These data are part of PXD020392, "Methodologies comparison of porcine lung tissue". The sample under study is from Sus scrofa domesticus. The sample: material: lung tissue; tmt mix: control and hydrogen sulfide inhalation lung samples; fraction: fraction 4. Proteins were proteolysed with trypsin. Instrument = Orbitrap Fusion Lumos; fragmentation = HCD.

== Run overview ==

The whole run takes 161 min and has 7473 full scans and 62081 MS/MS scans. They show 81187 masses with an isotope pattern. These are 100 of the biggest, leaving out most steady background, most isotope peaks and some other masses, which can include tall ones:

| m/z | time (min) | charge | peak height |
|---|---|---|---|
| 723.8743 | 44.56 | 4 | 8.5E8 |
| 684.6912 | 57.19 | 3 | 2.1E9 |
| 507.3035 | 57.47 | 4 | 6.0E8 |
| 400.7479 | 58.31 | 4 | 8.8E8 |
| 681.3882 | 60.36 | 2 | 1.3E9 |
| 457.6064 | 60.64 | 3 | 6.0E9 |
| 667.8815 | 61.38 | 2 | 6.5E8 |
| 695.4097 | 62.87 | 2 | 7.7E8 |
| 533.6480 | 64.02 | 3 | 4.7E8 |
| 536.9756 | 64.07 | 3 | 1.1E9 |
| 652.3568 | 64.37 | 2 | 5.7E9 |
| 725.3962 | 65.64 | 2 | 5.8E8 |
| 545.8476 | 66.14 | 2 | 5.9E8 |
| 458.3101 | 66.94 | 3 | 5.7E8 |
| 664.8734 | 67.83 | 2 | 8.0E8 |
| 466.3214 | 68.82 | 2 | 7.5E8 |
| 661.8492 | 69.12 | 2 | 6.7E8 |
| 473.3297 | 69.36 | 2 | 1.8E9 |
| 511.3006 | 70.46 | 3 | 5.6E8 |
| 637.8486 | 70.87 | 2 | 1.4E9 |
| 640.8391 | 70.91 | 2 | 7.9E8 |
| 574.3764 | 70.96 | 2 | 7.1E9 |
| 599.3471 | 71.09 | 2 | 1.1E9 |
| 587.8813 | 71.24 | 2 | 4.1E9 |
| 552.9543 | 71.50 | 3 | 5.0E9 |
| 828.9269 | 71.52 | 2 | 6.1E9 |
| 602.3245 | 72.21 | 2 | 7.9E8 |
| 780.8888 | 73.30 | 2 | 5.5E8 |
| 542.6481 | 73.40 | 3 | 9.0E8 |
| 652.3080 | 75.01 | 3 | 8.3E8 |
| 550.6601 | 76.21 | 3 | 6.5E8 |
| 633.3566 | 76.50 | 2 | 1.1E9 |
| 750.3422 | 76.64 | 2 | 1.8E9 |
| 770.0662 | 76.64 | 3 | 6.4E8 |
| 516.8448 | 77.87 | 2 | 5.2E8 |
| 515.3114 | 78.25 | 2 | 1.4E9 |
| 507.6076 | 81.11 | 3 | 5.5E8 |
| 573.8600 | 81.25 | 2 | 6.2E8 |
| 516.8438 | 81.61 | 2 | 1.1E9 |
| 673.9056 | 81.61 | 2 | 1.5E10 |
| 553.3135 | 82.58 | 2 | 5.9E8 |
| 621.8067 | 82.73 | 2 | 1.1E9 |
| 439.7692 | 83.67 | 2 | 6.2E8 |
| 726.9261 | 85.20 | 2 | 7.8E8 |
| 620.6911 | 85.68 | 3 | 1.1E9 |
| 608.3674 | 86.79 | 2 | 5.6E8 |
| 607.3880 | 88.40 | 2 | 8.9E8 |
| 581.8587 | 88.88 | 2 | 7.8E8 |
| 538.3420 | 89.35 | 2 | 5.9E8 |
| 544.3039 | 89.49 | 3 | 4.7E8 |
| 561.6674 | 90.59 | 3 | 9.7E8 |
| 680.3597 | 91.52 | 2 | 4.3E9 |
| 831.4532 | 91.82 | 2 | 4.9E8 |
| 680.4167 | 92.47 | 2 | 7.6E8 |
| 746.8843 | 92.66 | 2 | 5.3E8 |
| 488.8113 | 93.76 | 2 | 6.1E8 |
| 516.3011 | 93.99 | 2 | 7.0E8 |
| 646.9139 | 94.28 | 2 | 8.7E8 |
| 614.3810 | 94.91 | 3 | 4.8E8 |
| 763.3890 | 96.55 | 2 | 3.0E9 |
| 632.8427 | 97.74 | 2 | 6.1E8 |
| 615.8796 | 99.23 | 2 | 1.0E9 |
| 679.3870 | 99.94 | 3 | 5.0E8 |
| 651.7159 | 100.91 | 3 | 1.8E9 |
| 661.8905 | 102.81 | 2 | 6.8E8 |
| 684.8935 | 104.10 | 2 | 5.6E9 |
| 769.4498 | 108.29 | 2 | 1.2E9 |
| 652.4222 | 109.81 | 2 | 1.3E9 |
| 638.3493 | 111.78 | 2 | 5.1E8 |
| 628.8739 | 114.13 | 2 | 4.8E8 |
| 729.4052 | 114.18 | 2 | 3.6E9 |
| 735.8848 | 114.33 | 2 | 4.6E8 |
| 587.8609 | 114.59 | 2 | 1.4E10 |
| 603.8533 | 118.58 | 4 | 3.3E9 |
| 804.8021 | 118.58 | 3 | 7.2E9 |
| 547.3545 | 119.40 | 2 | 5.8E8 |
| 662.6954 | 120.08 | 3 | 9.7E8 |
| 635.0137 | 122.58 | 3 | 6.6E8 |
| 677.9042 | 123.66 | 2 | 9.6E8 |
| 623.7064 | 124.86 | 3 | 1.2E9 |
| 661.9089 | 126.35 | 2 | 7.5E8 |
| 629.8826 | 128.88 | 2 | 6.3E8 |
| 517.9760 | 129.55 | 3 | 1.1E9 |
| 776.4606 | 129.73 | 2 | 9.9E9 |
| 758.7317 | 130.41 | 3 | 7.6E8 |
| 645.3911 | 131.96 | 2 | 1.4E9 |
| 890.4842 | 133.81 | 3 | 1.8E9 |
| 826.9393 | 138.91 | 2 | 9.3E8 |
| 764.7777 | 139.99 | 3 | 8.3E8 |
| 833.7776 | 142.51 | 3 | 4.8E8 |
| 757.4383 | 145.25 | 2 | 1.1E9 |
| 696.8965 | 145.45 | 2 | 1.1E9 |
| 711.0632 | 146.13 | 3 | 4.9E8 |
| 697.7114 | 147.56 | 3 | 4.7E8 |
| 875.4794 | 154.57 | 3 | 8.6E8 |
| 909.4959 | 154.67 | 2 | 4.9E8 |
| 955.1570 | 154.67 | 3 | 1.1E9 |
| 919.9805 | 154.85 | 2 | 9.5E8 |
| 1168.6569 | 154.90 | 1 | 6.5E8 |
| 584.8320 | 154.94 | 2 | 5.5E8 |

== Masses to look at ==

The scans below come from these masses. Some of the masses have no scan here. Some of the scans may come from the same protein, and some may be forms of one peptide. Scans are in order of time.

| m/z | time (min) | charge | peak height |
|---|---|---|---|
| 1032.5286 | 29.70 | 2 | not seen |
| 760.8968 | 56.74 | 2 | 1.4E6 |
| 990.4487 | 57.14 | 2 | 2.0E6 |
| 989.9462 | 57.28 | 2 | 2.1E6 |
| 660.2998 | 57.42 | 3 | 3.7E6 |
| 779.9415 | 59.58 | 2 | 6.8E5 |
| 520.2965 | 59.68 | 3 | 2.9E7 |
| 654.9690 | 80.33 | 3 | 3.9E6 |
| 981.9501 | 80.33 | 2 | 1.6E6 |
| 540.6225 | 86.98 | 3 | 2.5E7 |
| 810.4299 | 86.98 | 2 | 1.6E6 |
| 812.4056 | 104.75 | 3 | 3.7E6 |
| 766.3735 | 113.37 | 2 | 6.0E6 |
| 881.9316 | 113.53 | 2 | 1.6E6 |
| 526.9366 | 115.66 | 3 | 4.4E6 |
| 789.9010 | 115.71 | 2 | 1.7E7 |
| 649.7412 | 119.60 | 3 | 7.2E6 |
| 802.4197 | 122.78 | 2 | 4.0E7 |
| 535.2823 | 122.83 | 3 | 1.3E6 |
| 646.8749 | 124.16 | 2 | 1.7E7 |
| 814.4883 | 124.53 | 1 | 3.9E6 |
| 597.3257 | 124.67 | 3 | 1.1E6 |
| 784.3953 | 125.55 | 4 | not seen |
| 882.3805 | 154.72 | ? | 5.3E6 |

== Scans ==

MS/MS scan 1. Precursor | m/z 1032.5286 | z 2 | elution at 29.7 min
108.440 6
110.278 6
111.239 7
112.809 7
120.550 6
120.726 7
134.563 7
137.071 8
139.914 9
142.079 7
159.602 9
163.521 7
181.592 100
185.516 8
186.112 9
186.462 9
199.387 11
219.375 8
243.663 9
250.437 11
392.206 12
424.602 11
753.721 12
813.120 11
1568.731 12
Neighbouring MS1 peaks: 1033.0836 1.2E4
Peak assignments: none
Ranking: unknown

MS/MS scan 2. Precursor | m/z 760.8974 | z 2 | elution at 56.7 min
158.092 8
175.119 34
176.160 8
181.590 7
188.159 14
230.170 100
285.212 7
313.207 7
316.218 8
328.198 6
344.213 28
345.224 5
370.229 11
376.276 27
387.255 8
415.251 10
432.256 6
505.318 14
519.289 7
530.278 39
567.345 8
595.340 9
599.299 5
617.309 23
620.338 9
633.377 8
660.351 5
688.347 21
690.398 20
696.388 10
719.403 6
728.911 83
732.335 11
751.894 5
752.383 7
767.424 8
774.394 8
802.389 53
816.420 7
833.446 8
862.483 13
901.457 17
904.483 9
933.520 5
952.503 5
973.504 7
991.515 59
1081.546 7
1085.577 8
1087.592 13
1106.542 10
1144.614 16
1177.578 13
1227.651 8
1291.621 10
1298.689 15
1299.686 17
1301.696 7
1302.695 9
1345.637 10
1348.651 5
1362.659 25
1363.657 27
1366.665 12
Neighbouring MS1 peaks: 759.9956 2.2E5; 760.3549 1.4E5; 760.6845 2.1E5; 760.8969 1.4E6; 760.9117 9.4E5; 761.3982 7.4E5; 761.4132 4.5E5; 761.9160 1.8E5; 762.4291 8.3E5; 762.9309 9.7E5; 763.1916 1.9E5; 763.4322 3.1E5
Peak assignments: y1 +R 175.119 | y3 +GI 345.224 | y4 +S 432.256 | y5 +S 519.289 | y6 +T 620.338 | y7 +V 719.403 | y8 +N 833.446 | y9 +A 904.483 | y10 +S 991.515 | y11 +D 1106.542 | y12 +A 1177.578 | b1 +[TMT6plex]-N 344.213 | b2 +A 415.251 | b3 +D 530.278 | b4 +S 617.309 | b5 +A 688.347 | b6 +N 802.389 | b7 +V 901.457 | y1-NH3 158.092 | y3-NH3 328.198 | y8-NH3 816.420 | y10-H2O 973.504 | b4-H2O 599.299 | a1 316.218 | a2 387.255 | a5 660.351 | a6 774.394 | precursor-H2O²⁺ 751.894 | precursor-NH3²⁺ 752.383 | whole tag 230.170
Ranking:
#1 [TMT6plex]-NADSANVTSSGIR, probability 0.99
Further peaks fit a co-eluting peptide: [TMT6plex]-M[Oxidation]GPGATAGGAEK[TMT6plex] [z=2] - y1 376.276 | y2 505.318 | y4 633.377 | y5 690.398 | y7 862.483 | y8 933.520 | y10 1087.592 | y11 1144.614

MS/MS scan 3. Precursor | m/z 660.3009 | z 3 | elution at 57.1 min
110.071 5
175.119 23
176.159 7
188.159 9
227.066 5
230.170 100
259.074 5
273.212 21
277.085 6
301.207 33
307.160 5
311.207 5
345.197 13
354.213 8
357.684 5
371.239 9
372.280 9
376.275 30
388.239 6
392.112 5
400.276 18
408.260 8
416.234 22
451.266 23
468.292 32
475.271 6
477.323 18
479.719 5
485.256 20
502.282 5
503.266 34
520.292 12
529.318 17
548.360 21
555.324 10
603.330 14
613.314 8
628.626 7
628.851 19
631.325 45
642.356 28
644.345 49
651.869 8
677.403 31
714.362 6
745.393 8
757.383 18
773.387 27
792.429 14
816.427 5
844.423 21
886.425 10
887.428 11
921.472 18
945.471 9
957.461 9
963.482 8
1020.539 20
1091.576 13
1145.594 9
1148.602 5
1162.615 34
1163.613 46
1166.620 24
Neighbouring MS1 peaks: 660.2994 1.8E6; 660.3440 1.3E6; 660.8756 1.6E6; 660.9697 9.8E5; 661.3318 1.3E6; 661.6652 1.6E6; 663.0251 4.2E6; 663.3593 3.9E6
Peak assignments: y1 +R 175.119 | y3 +PV 371.239 | y4 +P 468.292 | y5 +S 555.324 | y6 +S 642.356 | y7 +D 757.383 | y8 +E 886.425 | y9 +A 957.461 | b1 +[TMT6plex]-D 345.197 | b2 +A 416.234 | b3 +S 503.266 | b4 +Q 631.325 | y3-NH3 354.213 | y4-NH3 451.266 | b3-H2O 485.256 | b4-H2O 613.314 | b5-CH4SO 714.362 | a2 388.239 | a3 475.271 | a4 603.330 | int(M[Oxidation]ED) 392.112 | whole tag 230.170
Ranking:
#1 [TMT6plex]-DASQM[Oxidation]EDAEDSSPPVR, probability 0.99
Further peaks fit a co-eluting peptide: [TMT6plex]-AVEDEATK[TMT6plex] [z=2] - y1 376.275 | b2 400.276 | y2 477.323 | b3 529.318 | y3 548.360 | b4 644.345 | y4 677.403 | b5 773.387 | y5 792.429 | b6 844.423 | y6 921.472 | b7 945.471 | y7 1020.539

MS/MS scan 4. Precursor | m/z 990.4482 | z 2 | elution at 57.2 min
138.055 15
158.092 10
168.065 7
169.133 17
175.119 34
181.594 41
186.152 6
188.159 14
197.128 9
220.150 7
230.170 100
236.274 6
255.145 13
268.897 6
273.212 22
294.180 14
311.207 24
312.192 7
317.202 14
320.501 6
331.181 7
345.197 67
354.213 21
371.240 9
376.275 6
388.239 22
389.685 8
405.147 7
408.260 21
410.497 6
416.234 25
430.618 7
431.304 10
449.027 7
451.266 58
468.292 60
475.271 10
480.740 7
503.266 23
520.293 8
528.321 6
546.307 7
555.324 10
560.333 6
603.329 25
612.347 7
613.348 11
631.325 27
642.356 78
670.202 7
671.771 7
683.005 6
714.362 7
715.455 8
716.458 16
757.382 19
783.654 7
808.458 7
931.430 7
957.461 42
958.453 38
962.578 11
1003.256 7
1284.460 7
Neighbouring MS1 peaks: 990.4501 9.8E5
Peak assignments: y1 +R 175.119 | y3 +PV 371.240 | y4 +P 468.292 | y5 +S 555.324 | y6 +S 642.356 | y7 +D 757.382 | y9 +AE 957.461 | b1 +[TMT6plex]-D 345.197 | b2 +A 416.234 | b3 +S 503.266 | b4 +Q 631.325 | y1-NH3 158.092 | y3-NH3 354.213 | y4-NH3 451.266 | b5-CH4SO 714.362 | a1 317.202 | a2 388.239 | a3 475.271 | a4 603.329 | int(PV-CO) 169.133 | int(PV) 197.128 | int(PPV) 294.180 | whole tag 230.170
Ranking:
#1 [TMT6plex]-DASQM[Oxidation]EDAEDSSPPVR selected as M+1, probability 0.99

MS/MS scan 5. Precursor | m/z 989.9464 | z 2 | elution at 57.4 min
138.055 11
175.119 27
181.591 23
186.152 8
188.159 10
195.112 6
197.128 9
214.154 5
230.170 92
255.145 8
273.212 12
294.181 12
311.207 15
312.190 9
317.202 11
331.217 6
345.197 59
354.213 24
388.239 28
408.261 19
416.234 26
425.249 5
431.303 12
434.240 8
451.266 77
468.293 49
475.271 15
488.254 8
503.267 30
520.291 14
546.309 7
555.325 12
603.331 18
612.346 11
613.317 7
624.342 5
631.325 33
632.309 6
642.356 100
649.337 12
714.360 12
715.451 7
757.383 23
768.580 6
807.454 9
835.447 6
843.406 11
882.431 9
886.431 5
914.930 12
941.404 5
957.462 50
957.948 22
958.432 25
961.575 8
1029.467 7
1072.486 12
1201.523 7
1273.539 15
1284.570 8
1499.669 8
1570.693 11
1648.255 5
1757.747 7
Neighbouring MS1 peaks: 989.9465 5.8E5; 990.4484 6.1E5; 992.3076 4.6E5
The same neutral mass as scan 3, at another charge and at about the same time. The peaks in common include scan 3's b4, y1, y4, y5, y6, y7, y8 and y9.
Peak assignments: y1 +R 175.119 | y4 +PPV 468.293 | y5 +S 555.325 | y6 +S 642.356 | y7 +D 757.383 | y8 +E 886.431 | y9 +A 957.462 | y10 +D 1072.486 | y11 +E 1201.523 | b1 +[TMT6plex]-D 345.197 | b2 +A 416.234 | b3 +S 503.267 | b4 +Q 631.325 | y3-NH3 354.213 | y4-NH3 451.266 | y6-H2O 624.342 | y12-CH4SO 1284.570 | y14-CH4SO 1499.669 | y15-CH4SO 1570.693 | b4-H2O 613.317 | b5-CH4SO 714.360 | b6-CH4SO 843.406 | b7-CH4SO 958.432 | b8-CH4SO 1029.467 | b10-CH4SO 1273.539 | a1 317.202 | a2 388.239 | a3 475.271 | a4 603.331 | precursor-CH4SO²⁺ 957.948 | int(PP) 195.112 | int(PV) 197.128 | int(PPV) 294.181 | whole tag 230.170
Ranking:
#1 [TMT6plex]-DASQM[Oxidation]EDAEDSSPPVR, probability 0.99

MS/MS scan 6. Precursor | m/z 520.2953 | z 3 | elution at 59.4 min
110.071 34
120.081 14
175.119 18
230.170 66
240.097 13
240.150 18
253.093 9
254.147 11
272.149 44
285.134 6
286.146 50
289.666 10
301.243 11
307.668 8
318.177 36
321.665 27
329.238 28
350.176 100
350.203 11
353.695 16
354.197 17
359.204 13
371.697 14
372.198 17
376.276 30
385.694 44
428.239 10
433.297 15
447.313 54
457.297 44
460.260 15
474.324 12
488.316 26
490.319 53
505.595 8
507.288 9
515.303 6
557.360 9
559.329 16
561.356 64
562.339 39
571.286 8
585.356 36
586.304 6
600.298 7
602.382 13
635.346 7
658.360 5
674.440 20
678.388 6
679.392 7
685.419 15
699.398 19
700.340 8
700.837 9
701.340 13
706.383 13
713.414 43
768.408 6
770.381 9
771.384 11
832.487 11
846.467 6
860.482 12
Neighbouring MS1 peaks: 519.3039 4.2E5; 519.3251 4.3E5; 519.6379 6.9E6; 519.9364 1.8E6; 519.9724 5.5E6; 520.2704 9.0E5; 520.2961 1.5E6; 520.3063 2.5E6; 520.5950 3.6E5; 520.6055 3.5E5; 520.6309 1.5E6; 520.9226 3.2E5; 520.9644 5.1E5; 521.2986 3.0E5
Peak assignments: y1 +K[TMT6plex] 376.276 | y2 +A 447.313 | y3 +D 562.339 | y4 +H 699.398 | y4²⁺ 350.203 | y5 +F 846.467 | b1 +[TMT6plex]-V 329.238 | b2 +Q 457.297 | b3 +Q 585.356 | b4 +Q 713.414 | b5 +F 860.482 | a1 301.243 | a3 557.360 | a4 685.419 | a5 832.487 | H immonium 110.071 | F immonium 120.081 | whole tag 230.170
Ranking:
#1 [TMT6plex]-VQQQFHDAK[TMT6plex], probability 0.99
Further peaks fit a co-eluting peptide: [TMT6plex]-M[Oxidation]GHAGAIIAGGK[TMT6plex] [z=3] - y2 433.297 | y3 490.319 | y4 561.356 | b3 571.286 | y5 674.440 | b6 770.381

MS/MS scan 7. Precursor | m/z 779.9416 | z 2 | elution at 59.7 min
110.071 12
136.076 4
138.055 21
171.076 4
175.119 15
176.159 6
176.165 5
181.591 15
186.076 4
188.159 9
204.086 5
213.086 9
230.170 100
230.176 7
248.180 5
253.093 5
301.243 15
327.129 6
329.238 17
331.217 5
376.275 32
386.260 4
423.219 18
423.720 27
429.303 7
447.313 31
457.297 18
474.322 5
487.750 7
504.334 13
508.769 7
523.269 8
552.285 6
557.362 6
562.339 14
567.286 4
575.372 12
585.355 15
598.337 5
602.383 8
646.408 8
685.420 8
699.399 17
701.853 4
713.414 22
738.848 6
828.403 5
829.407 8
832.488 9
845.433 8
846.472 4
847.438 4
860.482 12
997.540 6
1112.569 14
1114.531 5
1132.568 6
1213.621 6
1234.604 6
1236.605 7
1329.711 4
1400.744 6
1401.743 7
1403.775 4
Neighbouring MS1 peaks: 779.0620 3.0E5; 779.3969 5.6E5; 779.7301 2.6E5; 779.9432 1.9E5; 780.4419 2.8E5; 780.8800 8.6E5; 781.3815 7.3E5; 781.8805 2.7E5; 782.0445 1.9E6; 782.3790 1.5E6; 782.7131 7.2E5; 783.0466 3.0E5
The same neutral mass as scan 6, at another charge and at about the same time. Recurring here: that scan's b3, b4, b5, y1, y2, y3, y4 and y5.
Peak assignments: y1 +K[TMT6plex] 376.275 | y2 +A 447.313 | y3 +D 562.339 | y4 +H 699.399 | y5 +F 846.472 | b1 +[TMT6plex]-V 329.238 | b2 +Q 457.297 | b3 +Q 585.355 | b4 +Q 713.414 | b5 +F 860.482 | b6 +H 997.540 | b7 +D 1112.569 | y8-NH3 1213.621 | a1 301.243 | a2 429.303 | a3 557.362 | a4 685.420 | a5 832.488 | H immonium 110.071 | whole tag 230.170
Ranking:
#1 [TMT6plex]-VQQQFHDAK[TMT6plex], probability 0.99

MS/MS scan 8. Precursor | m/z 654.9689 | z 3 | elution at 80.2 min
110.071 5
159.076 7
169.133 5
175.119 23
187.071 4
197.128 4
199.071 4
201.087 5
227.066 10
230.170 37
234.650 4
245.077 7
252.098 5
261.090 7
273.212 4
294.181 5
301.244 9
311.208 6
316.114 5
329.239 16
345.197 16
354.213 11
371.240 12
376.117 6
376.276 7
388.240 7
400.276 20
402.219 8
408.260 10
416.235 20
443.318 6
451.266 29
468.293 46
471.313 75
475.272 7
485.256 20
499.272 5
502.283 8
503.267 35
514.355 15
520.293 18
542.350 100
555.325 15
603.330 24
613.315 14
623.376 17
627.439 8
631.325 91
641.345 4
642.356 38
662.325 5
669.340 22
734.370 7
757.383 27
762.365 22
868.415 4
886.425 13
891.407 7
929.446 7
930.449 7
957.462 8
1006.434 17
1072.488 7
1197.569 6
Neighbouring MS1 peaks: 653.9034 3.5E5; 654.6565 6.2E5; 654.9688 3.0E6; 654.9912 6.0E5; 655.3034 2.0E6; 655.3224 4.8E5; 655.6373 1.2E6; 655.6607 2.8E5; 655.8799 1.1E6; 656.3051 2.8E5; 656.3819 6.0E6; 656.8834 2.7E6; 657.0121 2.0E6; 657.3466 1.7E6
Against scan 5, this peptide measures about 15.99 Da lighter. Recurring here: scan 5's y1, y4, y5, y6, y7, y8, y9 and y10.
Peak assignments: y1 +R 175.119 | y3 +PV 371.240 | y4 +P 468.293 | y4²⁺ 234.650 | y5 +S 555.325 | y6 +S 642.356 | y7 +D 757.383 | y8 +E 886.425 | y9 +A 957.462 | y10 +D 1072.488 | b1 +[TMT6plex]-D 345.197 | b2 +A 416.235 | b3 +S 503.267 | b4 +Q 631.325 | b5 +M 762.365 | b6 +E 891.407 | b7 +D 1006.434 | y3-NH3 354.213 | y4-NH3 451.266 | y8-H2O 868.415 | b3-H2O 485.256 | b4-H2O 613.315 | a2 388.240 | a3 475.272 | a4 603.330 | a5 734.370 | int(AS) 159.076 | int(PV-CO) 169.133 | int(DA) 187.071 | int(PV) 197.128 | int(AE) 201.087 | int(ED-H2O) 227.066 | int(ED) 245.077 | int(ME) 261.090 | int(PPV) 294.181 | int(EDA) 316.114 | int(MED) 376.117 | whole tag 230.170
Ranking:
#1 [TMT6plex]-DASQMEDAEDSSPPVR, probability 0.99

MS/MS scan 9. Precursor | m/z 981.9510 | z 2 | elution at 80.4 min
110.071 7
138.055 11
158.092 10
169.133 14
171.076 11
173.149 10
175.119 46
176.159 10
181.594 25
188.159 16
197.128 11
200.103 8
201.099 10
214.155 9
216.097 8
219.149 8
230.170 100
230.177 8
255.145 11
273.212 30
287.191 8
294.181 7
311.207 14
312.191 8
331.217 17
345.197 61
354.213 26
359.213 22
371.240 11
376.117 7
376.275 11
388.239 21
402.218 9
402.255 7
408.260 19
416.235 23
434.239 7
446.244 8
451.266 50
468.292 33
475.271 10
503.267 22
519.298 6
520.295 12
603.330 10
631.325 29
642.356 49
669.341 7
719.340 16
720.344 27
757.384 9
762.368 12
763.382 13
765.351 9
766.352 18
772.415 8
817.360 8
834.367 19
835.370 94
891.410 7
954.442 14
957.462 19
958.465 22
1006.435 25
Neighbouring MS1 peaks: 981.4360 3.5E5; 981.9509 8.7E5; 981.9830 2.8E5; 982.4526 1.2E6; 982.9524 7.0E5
The same neutral mass as scan 8, in a different charge state and at about the same time. Recurring here: scan 8's b6, b7, y1, y3, y4, y6, y7 and y9.
Peak assignments: y1 +R 175.119 | y3 +PV 371.240 | y4 +P 468.292 | y6 +SS 642.356 | y7 +D 757.384 | y9 +AE 957.462 | b1 +[TMT6plex]-D 345.197 | b2 +A 416.235 | b3 +S 503.267 | b4 +Q 631.325 | b5 +M 762.368 | b6 +E 891.410 | b7 +D 1006.435 | y1-NH3 158.092 | y3-NH3 354.213 | y4-NH3 451.266 | a2 388.239 | a3 475.271 | a4 603.330 | int(PPV) 294.181 | int(MED) 376.117 | whole tag 230.170 | y9 13C 958.465
Ranking:
#1 [TMT6plex]-DASQMEDAEDSSPPVR, probability 0.99

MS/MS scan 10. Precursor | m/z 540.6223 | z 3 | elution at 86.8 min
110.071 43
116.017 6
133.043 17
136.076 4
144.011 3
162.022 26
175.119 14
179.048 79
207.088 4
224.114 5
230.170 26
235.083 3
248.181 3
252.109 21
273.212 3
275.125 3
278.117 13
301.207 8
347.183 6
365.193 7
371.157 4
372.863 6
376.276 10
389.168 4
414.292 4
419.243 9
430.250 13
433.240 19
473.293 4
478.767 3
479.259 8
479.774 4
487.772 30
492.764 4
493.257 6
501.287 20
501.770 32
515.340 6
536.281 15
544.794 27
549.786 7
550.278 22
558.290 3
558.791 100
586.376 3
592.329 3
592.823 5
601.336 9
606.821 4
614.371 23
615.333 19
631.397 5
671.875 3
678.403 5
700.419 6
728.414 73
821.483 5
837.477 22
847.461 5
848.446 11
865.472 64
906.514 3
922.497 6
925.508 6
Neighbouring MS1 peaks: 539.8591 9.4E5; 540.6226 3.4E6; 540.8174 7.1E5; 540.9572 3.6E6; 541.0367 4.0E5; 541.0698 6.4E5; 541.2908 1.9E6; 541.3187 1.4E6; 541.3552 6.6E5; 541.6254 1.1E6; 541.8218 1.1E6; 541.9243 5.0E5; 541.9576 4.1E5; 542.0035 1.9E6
Peak assignments: y1 +C[Carbamidomethyl] 179.048 | y2 +V 278.117 | b1 +[TMT6plex]-A 301.207 | b2 +E 430.250 | b3 +A 501.287 | b4 +L 614.371 | b5 +N 728.414 | b6 +H 865.472 | b6²⁺ 433.240 | b7²⁺ +H 501.770 | b8²⁺ +N 558.791 | b9²⁺ +L 615.333 | b10²⁺ +L 671.875 | b6-H2O 847.461 | b6-NH3 848.446 | b7-H2O²⁺ 492.764 | b7-NH3²⁺ 493.257 | b8-H2O²⁺ 549.786 | b8-NH3²⁺ 550.278 | b9-NH3²⁺ 606.821 | a1 273.212 | a3 473.293 | a4 586.376 | a5 700.419 | a6 837.477 | int(NH-CO) 224.114 | int(NH) 252.109 | int(HH) 275.125 | int(LNH) 365.193 | int(NHH) 389.168 | H immonium 110.071 | C(cam) immonium 133.043 | whole tag 230.170
Ranking:
#1 [TMT6plex]-AEALNHHNLLVC[Carbamidomethyl], probability 0.99

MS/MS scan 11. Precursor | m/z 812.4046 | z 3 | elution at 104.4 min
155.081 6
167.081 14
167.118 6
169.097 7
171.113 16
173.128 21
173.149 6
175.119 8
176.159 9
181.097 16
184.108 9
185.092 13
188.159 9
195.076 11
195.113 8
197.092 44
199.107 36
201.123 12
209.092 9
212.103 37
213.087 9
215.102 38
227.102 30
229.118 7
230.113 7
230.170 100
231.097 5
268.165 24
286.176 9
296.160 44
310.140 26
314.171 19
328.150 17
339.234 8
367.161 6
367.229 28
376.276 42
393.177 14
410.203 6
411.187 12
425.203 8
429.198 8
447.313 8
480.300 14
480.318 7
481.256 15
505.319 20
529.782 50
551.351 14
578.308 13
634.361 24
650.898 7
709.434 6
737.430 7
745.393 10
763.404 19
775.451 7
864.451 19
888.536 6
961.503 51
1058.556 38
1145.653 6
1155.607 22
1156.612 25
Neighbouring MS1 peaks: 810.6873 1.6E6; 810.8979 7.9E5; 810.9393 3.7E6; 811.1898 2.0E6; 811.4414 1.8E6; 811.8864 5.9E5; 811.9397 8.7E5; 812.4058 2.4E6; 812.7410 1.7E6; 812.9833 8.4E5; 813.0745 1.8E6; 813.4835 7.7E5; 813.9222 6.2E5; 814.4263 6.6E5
Peak assignments: y1 +K[TMT6plex] 376.276 | y2 +E 505.319 | y3 +E 634.361 | y4 +E 763.404 | y5 +T 864.451 | y6 +P 961.503 | y6²⁺ 481.256 | y7 +P 1058.556 | y7²⁺ 529.782 | y8 +P 1155.607 | y8²⁺ 578.308 | b2 +[Acetyl]-AT 215.102 | b3 +V 314.171 | y4-H2O 745.393 | b2-H2O 197.092 | b3-H2O 296.160 | b4-H2O 425.203 | a3 286.176 | int(PP-CO) 167.118 | int(TP-CO) 171.113 | int(TV-CO) 173.128 | int(TP-H2O) 181.097 | int(PN-CO) 184.108 | int(PP) 195.113 | int(TP) 199.107 | int(TV) 201.123 | int(EP-H2O) 209.092 | int(PN) 212.103 | int(ET-H2O) 213.087 | int(EP) 227.102 | int(VE) 229.118 | int(ET) 231.097 | int(PET-H2O) 310.140 | int(PET) 328.150 | int(PTPN) 410.203 | int(PETT) 429.198 | whole tag 230.170 | y8 13C 1156.612
Ranking:
#1 [Acetyl]-ATVEPETTPTPNPPPTEEEK[TMT6plex], probability 0.99
Further peaks fit a co-eluting peptide: [TMT6plex]-HIAWLAEQAK[TMT6plex] [z=2] - y2 447.313 | b3 551.351 | b4 737.430 | y5 775.451 | y6 888.536 | y8 1145.653

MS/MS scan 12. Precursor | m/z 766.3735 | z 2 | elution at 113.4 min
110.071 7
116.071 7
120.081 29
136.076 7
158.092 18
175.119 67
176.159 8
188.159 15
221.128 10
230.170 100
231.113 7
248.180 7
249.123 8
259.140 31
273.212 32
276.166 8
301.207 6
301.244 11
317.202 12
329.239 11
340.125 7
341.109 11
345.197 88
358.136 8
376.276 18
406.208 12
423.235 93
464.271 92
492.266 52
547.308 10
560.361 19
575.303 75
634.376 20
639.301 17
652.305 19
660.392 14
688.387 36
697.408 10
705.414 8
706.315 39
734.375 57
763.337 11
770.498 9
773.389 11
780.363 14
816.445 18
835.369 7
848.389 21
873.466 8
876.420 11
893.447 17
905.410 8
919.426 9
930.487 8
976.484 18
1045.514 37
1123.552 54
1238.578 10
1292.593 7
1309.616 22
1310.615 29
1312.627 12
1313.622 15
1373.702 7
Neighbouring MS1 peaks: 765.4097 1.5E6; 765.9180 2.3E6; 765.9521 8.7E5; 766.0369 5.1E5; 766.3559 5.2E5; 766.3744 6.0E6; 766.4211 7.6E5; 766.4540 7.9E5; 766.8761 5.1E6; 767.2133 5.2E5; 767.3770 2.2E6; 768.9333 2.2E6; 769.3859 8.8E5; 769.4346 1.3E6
Peak assignments: y1 +R 175.119 | y2 +T 276.166 | y3 +F 423.235 | y6 +GGD 652.305 | y7 +Q 780.363 | y8 +I 893.447 | b1 +[TMT6plex]-D 345.197 | b2 +F 492.266 | b3 +M[Oxidation] 639.301 | y1-NH3 158.092 | y2-NH3 259.140 | y3-NH3 406.208 | y7-NH3 763.337 | y8-NH3 876.420 | y10-CH4SO 1123.552 | b3-CH4SO 575.303 | b4-CH4SO 688.387 | b4-H2O 734.375 | b5-CH4SO 816.445 | b6-CH4SO 873.466 | b7-CH4SO 930.487 | b7-H2O 976.484 | b8-CH4SO 1045.514 | b9-H2O 1238.578 | a1 317.202 | a2 464.271 | int(FT-CO) 221.128 | int(FT-H2O) 231.113 | int(FT) 249.123 | int(QGGD) 358.136 | F immonium 120.081 | whole tag 230.170
Ranking:
#1 [TMT6plex]-DFM[Oxidation]IQGGDFTR, probability 0.99

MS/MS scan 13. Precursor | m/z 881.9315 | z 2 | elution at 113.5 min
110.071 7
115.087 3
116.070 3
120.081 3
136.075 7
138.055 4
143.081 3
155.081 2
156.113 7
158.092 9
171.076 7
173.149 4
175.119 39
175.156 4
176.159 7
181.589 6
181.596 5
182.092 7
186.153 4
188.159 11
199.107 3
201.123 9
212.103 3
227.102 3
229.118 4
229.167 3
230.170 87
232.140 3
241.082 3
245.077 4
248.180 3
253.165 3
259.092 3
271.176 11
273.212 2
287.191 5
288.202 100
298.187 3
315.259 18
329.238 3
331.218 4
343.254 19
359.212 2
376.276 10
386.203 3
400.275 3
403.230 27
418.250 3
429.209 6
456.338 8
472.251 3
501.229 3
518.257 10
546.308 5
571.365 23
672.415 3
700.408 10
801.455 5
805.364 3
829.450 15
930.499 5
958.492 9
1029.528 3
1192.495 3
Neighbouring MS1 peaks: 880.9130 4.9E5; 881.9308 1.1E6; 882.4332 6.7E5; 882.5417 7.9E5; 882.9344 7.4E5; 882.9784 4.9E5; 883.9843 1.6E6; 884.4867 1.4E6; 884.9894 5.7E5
Peak assignments: y1 +R 175.119 | y2 +L 288.202 | y3 +D 403.230 | y4 +N[Deamidated] 518.257 | y7 +ATD 805.364 | y10 +EEE 1192.495 | b1 +[TMT6plex]-L 343.254 | b2 +L 456.338 | b3 +D 571.365 | b4 +E 700.408 | b5 +E 829.450 | b6 +E 958.492 | b7 +A 1029.528 | y1-NH3 158.092 | y2-NH3 271.176 | y3-NH3 386.203 | y4-NH3 501.229 | a1 315.259 | a4 672.415 | a5 801.455 | a6 930.499 | int(LD-CO) 201.123 | int(LD) 229.118 | int(EE-H2O) 241.082 | int(DE) 245.077 | int(EE) 259.092 | whole tag 230.170
Ranking:
#1 [TMT6plex]-LLDEEEATDN[Deamidated]DLR, probability 0.99

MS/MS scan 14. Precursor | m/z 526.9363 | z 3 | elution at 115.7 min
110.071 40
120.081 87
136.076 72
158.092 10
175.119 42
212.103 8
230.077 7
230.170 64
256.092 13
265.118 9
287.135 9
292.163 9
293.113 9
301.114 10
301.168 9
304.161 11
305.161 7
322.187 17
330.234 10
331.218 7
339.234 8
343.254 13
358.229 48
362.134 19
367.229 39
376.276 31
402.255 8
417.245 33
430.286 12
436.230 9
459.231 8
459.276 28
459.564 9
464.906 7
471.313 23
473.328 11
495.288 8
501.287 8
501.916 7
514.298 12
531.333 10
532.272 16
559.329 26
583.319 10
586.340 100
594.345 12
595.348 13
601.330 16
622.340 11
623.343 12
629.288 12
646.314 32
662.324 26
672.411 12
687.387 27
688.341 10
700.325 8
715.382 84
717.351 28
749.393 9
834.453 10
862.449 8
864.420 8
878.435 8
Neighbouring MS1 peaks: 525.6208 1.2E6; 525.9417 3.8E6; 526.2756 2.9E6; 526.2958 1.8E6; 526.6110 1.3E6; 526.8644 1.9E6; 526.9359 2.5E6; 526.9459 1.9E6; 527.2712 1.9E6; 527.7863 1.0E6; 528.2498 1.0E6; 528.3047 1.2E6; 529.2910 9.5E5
Peak assignments: y1 +R 175.119 | y2 +E 304.161 | y3 +I 417.245 | y4 +D 532.272 | y5 +N 646.314 | y6 +A 717.351 | y7 +F 864.420 | b1 +[TMT6plex]-Q 358.229 | b2 +I 471.313 | b3 +D 586.340 | b4 +E 715.382 | b5 +F 862.449 | y1-NH3 158.092 | y2-NH3 287.135 | y5-NH3 629.288 | y6-NH3 700.325 | a1 330.234 | a4 687.387 | a5 834.453 | int(ND) 230.077 | int(AND) 301.114 | F immonium 120.081 | whole tag 230.170
Ranking:
#1 [TMT6plex]-QIDEFANDIER, probability 0.99

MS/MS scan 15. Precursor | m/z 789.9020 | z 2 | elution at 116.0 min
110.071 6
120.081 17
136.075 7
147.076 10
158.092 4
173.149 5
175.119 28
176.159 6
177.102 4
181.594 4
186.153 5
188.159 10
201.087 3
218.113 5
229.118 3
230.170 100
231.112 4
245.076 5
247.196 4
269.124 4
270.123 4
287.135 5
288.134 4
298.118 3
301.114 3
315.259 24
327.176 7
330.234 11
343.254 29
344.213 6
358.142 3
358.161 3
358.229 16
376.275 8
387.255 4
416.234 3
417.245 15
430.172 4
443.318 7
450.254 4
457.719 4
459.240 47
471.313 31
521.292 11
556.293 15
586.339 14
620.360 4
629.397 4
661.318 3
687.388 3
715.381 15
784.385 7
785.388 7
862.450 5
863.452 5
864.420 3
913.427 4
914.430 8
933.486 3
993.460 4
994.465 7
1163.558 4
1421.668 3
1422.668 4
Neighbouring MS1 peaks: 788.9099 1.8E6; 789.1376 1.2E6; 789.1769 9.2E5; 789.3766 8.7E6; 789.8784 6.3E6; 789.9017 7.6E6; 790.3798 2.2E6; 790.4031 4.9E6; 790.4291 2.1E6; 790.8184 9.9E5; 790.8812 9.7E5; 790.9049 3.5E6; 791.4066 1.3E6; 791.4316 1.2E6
Same neutral mass as scan 14, in a different charge state and at about the same time. The peaks in common include that scan's b1, b2, b3, b4, b5, y1, y3 and y7.
Peak assignments: y1 +R 175.119 | y3 +IE 417.245 | y7 864.420 | y8 +E 993.460 | b1 +[TMT6plex]-Q 358.229 | b2 +I 471.313 | b3 +D 586.339 | b4 +E 715.381 | b5 +F 862.450 | b6 +A 933.486 | y1-NH3 158.092 | y2-NH3 287.135 | a1 330.234 | a2 443.318 | a4 687.388 | int(AND) 301.114 | int(IDE) 358.161 | F immonium 120.081 | whole tag 230.170 | b5 13C 863.452
Ranking:
#1 [TMT6plex]-QIDEFANDIER, probability 0.99

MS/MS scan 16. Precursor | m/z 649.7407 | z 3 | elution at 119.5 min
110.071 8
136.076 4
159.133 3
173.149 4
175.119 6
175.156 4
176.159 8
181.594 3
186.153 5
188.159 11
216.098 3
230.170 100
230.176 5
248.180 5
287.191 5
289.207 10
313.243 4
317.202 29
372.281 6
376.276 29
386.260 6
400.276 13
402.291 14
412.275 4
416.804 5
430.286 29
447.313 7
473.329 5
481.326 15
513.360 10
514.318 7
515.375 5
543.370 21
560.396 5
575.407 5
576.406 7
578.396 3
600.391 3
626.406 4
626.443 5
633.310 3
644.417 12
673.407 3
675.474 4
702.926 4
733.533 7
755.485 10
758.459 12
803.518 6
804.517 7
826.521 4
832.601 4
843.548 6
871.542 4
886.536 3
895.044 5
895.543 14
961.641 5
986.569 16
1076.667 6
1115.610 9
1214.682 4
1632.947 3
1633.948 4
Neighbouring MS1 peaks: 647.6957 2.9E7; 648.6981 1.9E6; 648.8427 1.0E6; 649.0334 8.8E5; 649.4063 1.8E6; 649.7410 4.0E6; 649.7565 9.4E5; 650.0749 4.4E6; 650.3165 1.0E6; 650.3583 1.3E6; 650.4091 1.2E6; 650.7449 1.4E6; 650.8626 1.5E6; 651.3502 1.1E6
Peak assignments: y1 +K[TMT6plex] 376.276 | y2 +K[TMT6plex] 733.533 | y3 +V 832.601 | y3²⁺ 416.804 | y4 +E 961.641 | y4²⁺ 481.326 | y5 +D 1076.667 | y8²⁺ +TNL 702.926 | b1 +[TMT6plex]-S 317.202 | b2 +L 430.286 | b3 +L 543.370 | b4 +T 644.417 | b5 +N 758.459 | b6 +L 871.542 | b7 +D 986.569 | b8 +E 1115.610 | b9 +V 1214.682 | b2-H2O 412.275 | b4-H2O 626.406 | a1 289.207 | a2 402.291 | a3 515.375 | a6 843.548 | int(TN) 216.098 | whole tag 230.170
Ranking:
#1 [TMT6plex]-SLLTNLDEVK[TMT6plex]K[TMT6plex], probability 0.99

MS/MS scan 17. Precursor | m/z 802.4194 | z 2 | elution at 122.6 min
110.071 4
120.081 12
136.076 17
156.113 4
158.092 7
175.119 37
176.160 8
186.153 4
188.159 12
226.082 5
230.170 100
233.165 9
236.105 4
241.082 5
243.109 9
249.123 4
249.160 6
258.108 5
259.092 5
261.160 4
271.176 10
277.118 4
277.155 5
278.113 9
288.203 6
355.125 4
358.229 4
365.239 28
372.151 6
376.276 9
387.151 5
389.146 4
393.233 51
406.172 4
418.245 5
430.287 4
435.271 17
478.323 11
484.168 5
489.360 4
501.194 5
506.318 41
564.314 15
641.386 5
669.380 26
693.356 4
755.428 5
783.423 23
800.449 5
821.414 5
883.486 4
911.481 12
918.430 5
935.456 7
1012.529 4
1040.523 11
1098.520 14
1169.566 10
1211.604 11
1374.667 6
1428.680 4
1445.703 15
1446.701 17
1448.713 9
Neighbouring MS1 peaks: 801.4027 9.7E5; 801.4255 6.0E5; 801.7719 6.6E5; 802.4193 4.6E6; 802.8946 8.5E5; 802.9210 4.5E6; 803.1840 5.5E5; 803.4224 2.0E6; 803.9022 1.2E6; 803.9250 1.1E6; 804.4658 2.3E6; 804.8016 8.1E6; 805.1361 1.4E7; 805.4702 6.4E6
Peak assignments: y1 +R 175.119 | y2 +L 288.203 | y3 +F 435.271 | y4 +E 564.314 | y5 +E 693.356 | y6 +Q 821.414 | y7 +N 935.456 | y8 +Y 1098.520 | y9 +I 1211.604 | b1 +[TMT6plex]-Y 393.233 | b2 +I 506.318 | b3 +Y 669.380 | b4 +N 783.423 | b5 +Q 911.481 | b6 +E 1040.523 | b7 +E 1169.566 | y1-NH3 158.092 | y2-NH3 271.176 | y3-NH3 418.245 | y7-NH3 918.430 | a1 365.239 | a2 478.323 | a3 641.386 | a4 755.428 | a5 883.486 | a6 1012.529 | int(FL-CO) 233.165 | int(EE-H2O) 241.082 | int(NQ) 243.109 | int(EF-CO) 249.123 | int(IY-CO) 249.160 | int(QE) 258.108 | int(EE) 259.092 | int(FL) 261.160 | int(EF) 277.118 | int(IY) 277.155 | int(YN) 278.113 | int(NQE) 372.151 | int(QEE) 387.151 | int(YNQ) 406.172 | int(NQEE) 501.194 | F immonium 120.081 | Y immonium 136.076 | whole tag 230.170
Ranking:
#1 [TMT6plex]-YIYNQEEFLR, probability 0.99

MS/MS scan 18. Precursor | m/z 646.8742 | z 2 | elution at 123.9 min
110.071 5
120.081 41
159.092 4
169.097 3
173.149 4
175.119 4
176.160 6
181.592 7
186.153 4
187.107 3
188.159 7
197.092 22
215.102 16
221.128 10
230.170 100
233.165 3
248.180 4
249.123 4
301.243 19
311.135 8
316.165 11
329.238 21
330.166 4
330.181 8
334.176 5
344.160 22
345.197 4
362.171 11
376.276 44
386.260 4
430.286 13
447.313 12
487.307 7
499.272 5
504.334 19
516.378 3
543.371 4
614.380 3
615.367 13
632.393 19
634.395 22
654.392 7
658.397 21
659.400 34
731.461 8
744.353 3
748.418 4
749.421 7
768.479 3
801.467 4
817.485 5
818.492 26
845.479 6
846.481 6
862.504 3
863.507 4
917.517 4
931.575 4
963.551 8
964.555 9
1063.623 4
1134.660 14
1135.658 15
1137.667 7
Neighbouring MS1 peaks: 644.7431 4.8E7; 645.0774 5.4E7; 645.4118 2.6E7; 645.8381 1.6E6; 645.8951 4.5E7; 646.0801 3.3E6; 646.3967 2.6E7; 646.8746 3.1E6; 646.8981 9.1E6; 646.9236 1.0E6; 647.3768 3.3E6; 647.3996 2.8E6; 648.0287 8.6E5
Peak assignments: y1 +K[TMT6plex] 376.276 | y2 +Q 504.334 | y3 +Q 632.393 | y4 +V 731.461 | y5 +S 818.492 | y6 +I 931.575 | b2 +[Acetyl]-AT 215.102 | b3 +F 362.171 | y2-NH3 487.307 | y3-H2O 614.380 | y3-NH3 615.367 | y5-NH3 801.467 | b2-H2O 197.092 | b3-H2O 344.160 | a2 187.107 | a3 334.176 | F immonium 120.081 | whole tag 230.170
Ranking:
#1 [Acetyl]-ATFISVQQK[TMT6plex], probability 0.99

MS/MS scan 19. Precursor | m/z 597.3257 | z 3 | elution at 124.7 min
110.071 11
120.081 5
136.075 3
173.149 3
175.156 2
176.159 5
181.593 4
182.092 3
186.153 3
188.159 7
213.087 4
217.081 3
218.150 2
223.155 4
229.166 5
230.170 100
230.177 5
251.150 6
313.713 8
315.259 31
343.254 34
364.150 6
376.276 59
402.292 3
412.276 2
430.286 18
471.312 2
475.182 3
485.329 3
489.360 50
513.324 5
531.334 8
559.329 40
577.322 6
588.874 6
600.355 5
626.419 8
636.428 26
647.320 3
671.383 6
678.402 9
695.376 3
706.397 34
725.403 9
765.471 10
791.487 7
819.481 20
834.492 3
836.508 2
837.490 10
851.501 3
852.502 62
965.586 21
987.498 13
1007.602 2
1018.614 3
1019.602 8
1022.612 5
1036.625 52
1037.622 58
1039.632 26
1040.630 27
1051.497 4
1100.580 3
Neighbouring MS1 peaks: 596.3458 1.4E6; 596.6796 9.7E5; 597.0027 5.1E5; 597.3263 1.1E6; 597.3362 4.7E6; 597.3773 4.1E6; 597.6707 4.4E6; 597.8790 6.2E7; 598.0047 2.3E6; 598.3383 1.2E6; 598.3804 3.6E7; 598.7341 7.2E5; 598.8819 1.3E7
Peak assignments: none
Ranking: none found

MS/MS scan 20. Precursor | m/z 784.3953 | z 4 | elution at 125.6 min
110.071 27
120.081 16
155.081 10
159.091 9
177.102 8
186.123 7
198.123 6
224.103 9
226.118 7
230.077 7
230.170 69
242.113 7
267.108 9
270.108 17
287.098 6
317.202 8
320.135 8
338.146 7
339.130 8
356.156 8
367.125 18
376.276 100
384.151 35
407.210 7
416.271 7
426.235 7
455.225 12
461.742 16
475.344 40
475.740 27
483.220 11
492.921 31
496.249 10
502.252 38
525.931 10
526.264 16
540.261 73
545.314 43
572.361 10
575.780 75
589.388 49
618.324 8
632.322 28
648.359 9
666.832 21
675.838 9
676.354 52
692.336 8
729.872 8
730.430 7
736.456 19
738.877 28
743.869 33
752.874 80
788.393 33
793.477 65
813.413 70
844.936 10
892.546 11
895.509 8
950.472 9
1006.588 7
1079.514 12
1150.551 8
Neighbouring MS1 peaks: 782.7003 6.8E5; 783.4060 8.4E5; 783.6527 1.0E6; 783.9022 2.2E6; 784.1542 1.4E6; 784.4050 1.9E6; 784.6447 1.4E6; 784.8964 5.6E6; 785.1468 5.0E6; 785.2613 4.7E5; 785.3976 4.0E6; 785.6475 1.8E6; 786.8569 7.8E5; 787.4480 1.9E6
Peak assignments: y1 +K[TMT6plex] 376.276 | y8 1150.551 | y8²⁺ 575.780 | y9²⁺ +L 632.322 | y7-H2O²⁺ 502.252 | whole tag 230.170
Ranking:
#1 [TMT6plex]-GGSESLSLEGEGLAPAGELEGLDAEC[Carbamidomethyl]K[TMT6plex] selected as M+1, probability 0.35

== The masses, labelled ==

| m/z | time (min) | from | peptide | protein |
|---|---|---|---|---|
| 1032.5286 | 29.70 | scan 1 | unassigned | - |
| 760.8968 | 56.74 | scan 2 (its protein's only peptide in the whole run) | [TMT6plex]-NADSANVTSSGIR | ARMC6 (rests on one peptide) |
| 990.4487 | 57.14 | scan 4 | [TMT6plex]-DASQM[Oxidation]EDAEDSSPPVR selected as M+1 | LRRFIP1 |
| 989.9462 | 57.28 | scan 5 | [TMT6plex]-DASQM[Oxidation]EDAEDSSPPVR | LRRFIP1 |
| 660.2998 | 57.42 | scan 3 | [TMT6plex]-DASQM[Oxidation]EDAEDSSPPVR | LRRFIP1 |
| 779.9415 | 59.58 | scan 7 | [TMT6plex]-VQQQFHDAK[TMT6plex] | TARS1 |
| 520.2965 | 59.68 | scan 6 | [TMT6plex]-VQQQFHDAK[TMT6plex] | TARS1 |
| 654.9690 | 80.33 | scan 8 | [TMT6plex]-DASQMEDAEDSSPPVR | LRRFIP1 |
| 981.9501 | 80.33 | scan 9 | [TMT6plex]-DASQMEDAEDSSPPVR | LRRFIP1 |
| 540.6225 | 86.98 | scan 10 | [TMT6plex]-AEALNHHNLLVC[Carbamidomethyl] | SLA class II histocompatibility antigen, DQ haplotype D beta chain (P15983) |
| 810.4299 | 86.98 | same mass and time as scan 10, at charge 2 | [TMT6plex]-AEALNHHNLLVC[Carbamidomethyl] | SLA class II histocompatibility antigen, DQ haplotype D beta chain (P15983) |
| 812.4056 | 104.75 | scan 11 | [Acetyl]-ATVEPETTPTPNPPPTEEEK[TMT6plex] | EIF4E |
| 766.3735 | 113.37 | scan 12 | [TMT6plex]-DFM[Oxidation]IQGGDFTR | PPIB |
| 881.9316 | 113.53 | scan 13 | [TMT6plex]-LLDEEEATDN[Deamidated]DLR | PDCD6IP |
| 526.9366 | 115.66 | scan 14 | [TMT6plex]-QIDEFANDIER | BDH2 |
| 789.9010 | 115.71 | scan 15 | [TMT6plex]-QIDEFANDIER | BDH2 |
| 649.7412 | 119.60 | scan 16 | [TMT6plex]-SLLTNLDEVK[TMT6plex]K[TMT6plex] | PDCD6IP |
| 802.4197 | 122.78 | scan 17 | [TMT6plex]-YIYNQEEFLR | SLA class II histocompatibility antigen, DQ haplotype D beta chain (P15983) |
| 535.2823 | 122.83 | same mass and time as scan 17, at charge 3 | [TMT6plex]-YIYNQEEFLR | SLA class II histocompatibility antigen, DQ haplotype D beta chain (P15983) |
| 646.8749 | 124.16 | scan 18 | [Acetyl]-ATFISVQQK[TMT6plex] | PDCD6IP |
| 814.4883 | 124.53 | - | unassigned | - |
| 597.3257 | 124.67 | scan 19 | unassigned | - |
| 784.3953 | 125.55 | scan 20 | [TMT6plex]-GGSESLSLEGEGLAPAGELEGLDAEC[Carbamidomethyl]K[TMT6plex] selected as M+1 (only a guess) | LRRFIP1, if the peptide is right |
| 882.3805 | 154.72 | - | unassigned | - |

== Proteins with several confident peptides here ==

- Scans 10 and 17: 2 peptides of SLA class II histocompatibility antigen, DQ haplotype D beta chain (P15983). These scans cover residues 59-68 and 135-146 of its 258 residues.
- Scans 13, 16 and 18: 3 peptides of Programmed cell death 6-interacting protein (PDCD6IP, A0A8D0Q6H0). These scans cover residues 2-10, 462-474 and 559-569 of its 885 residues.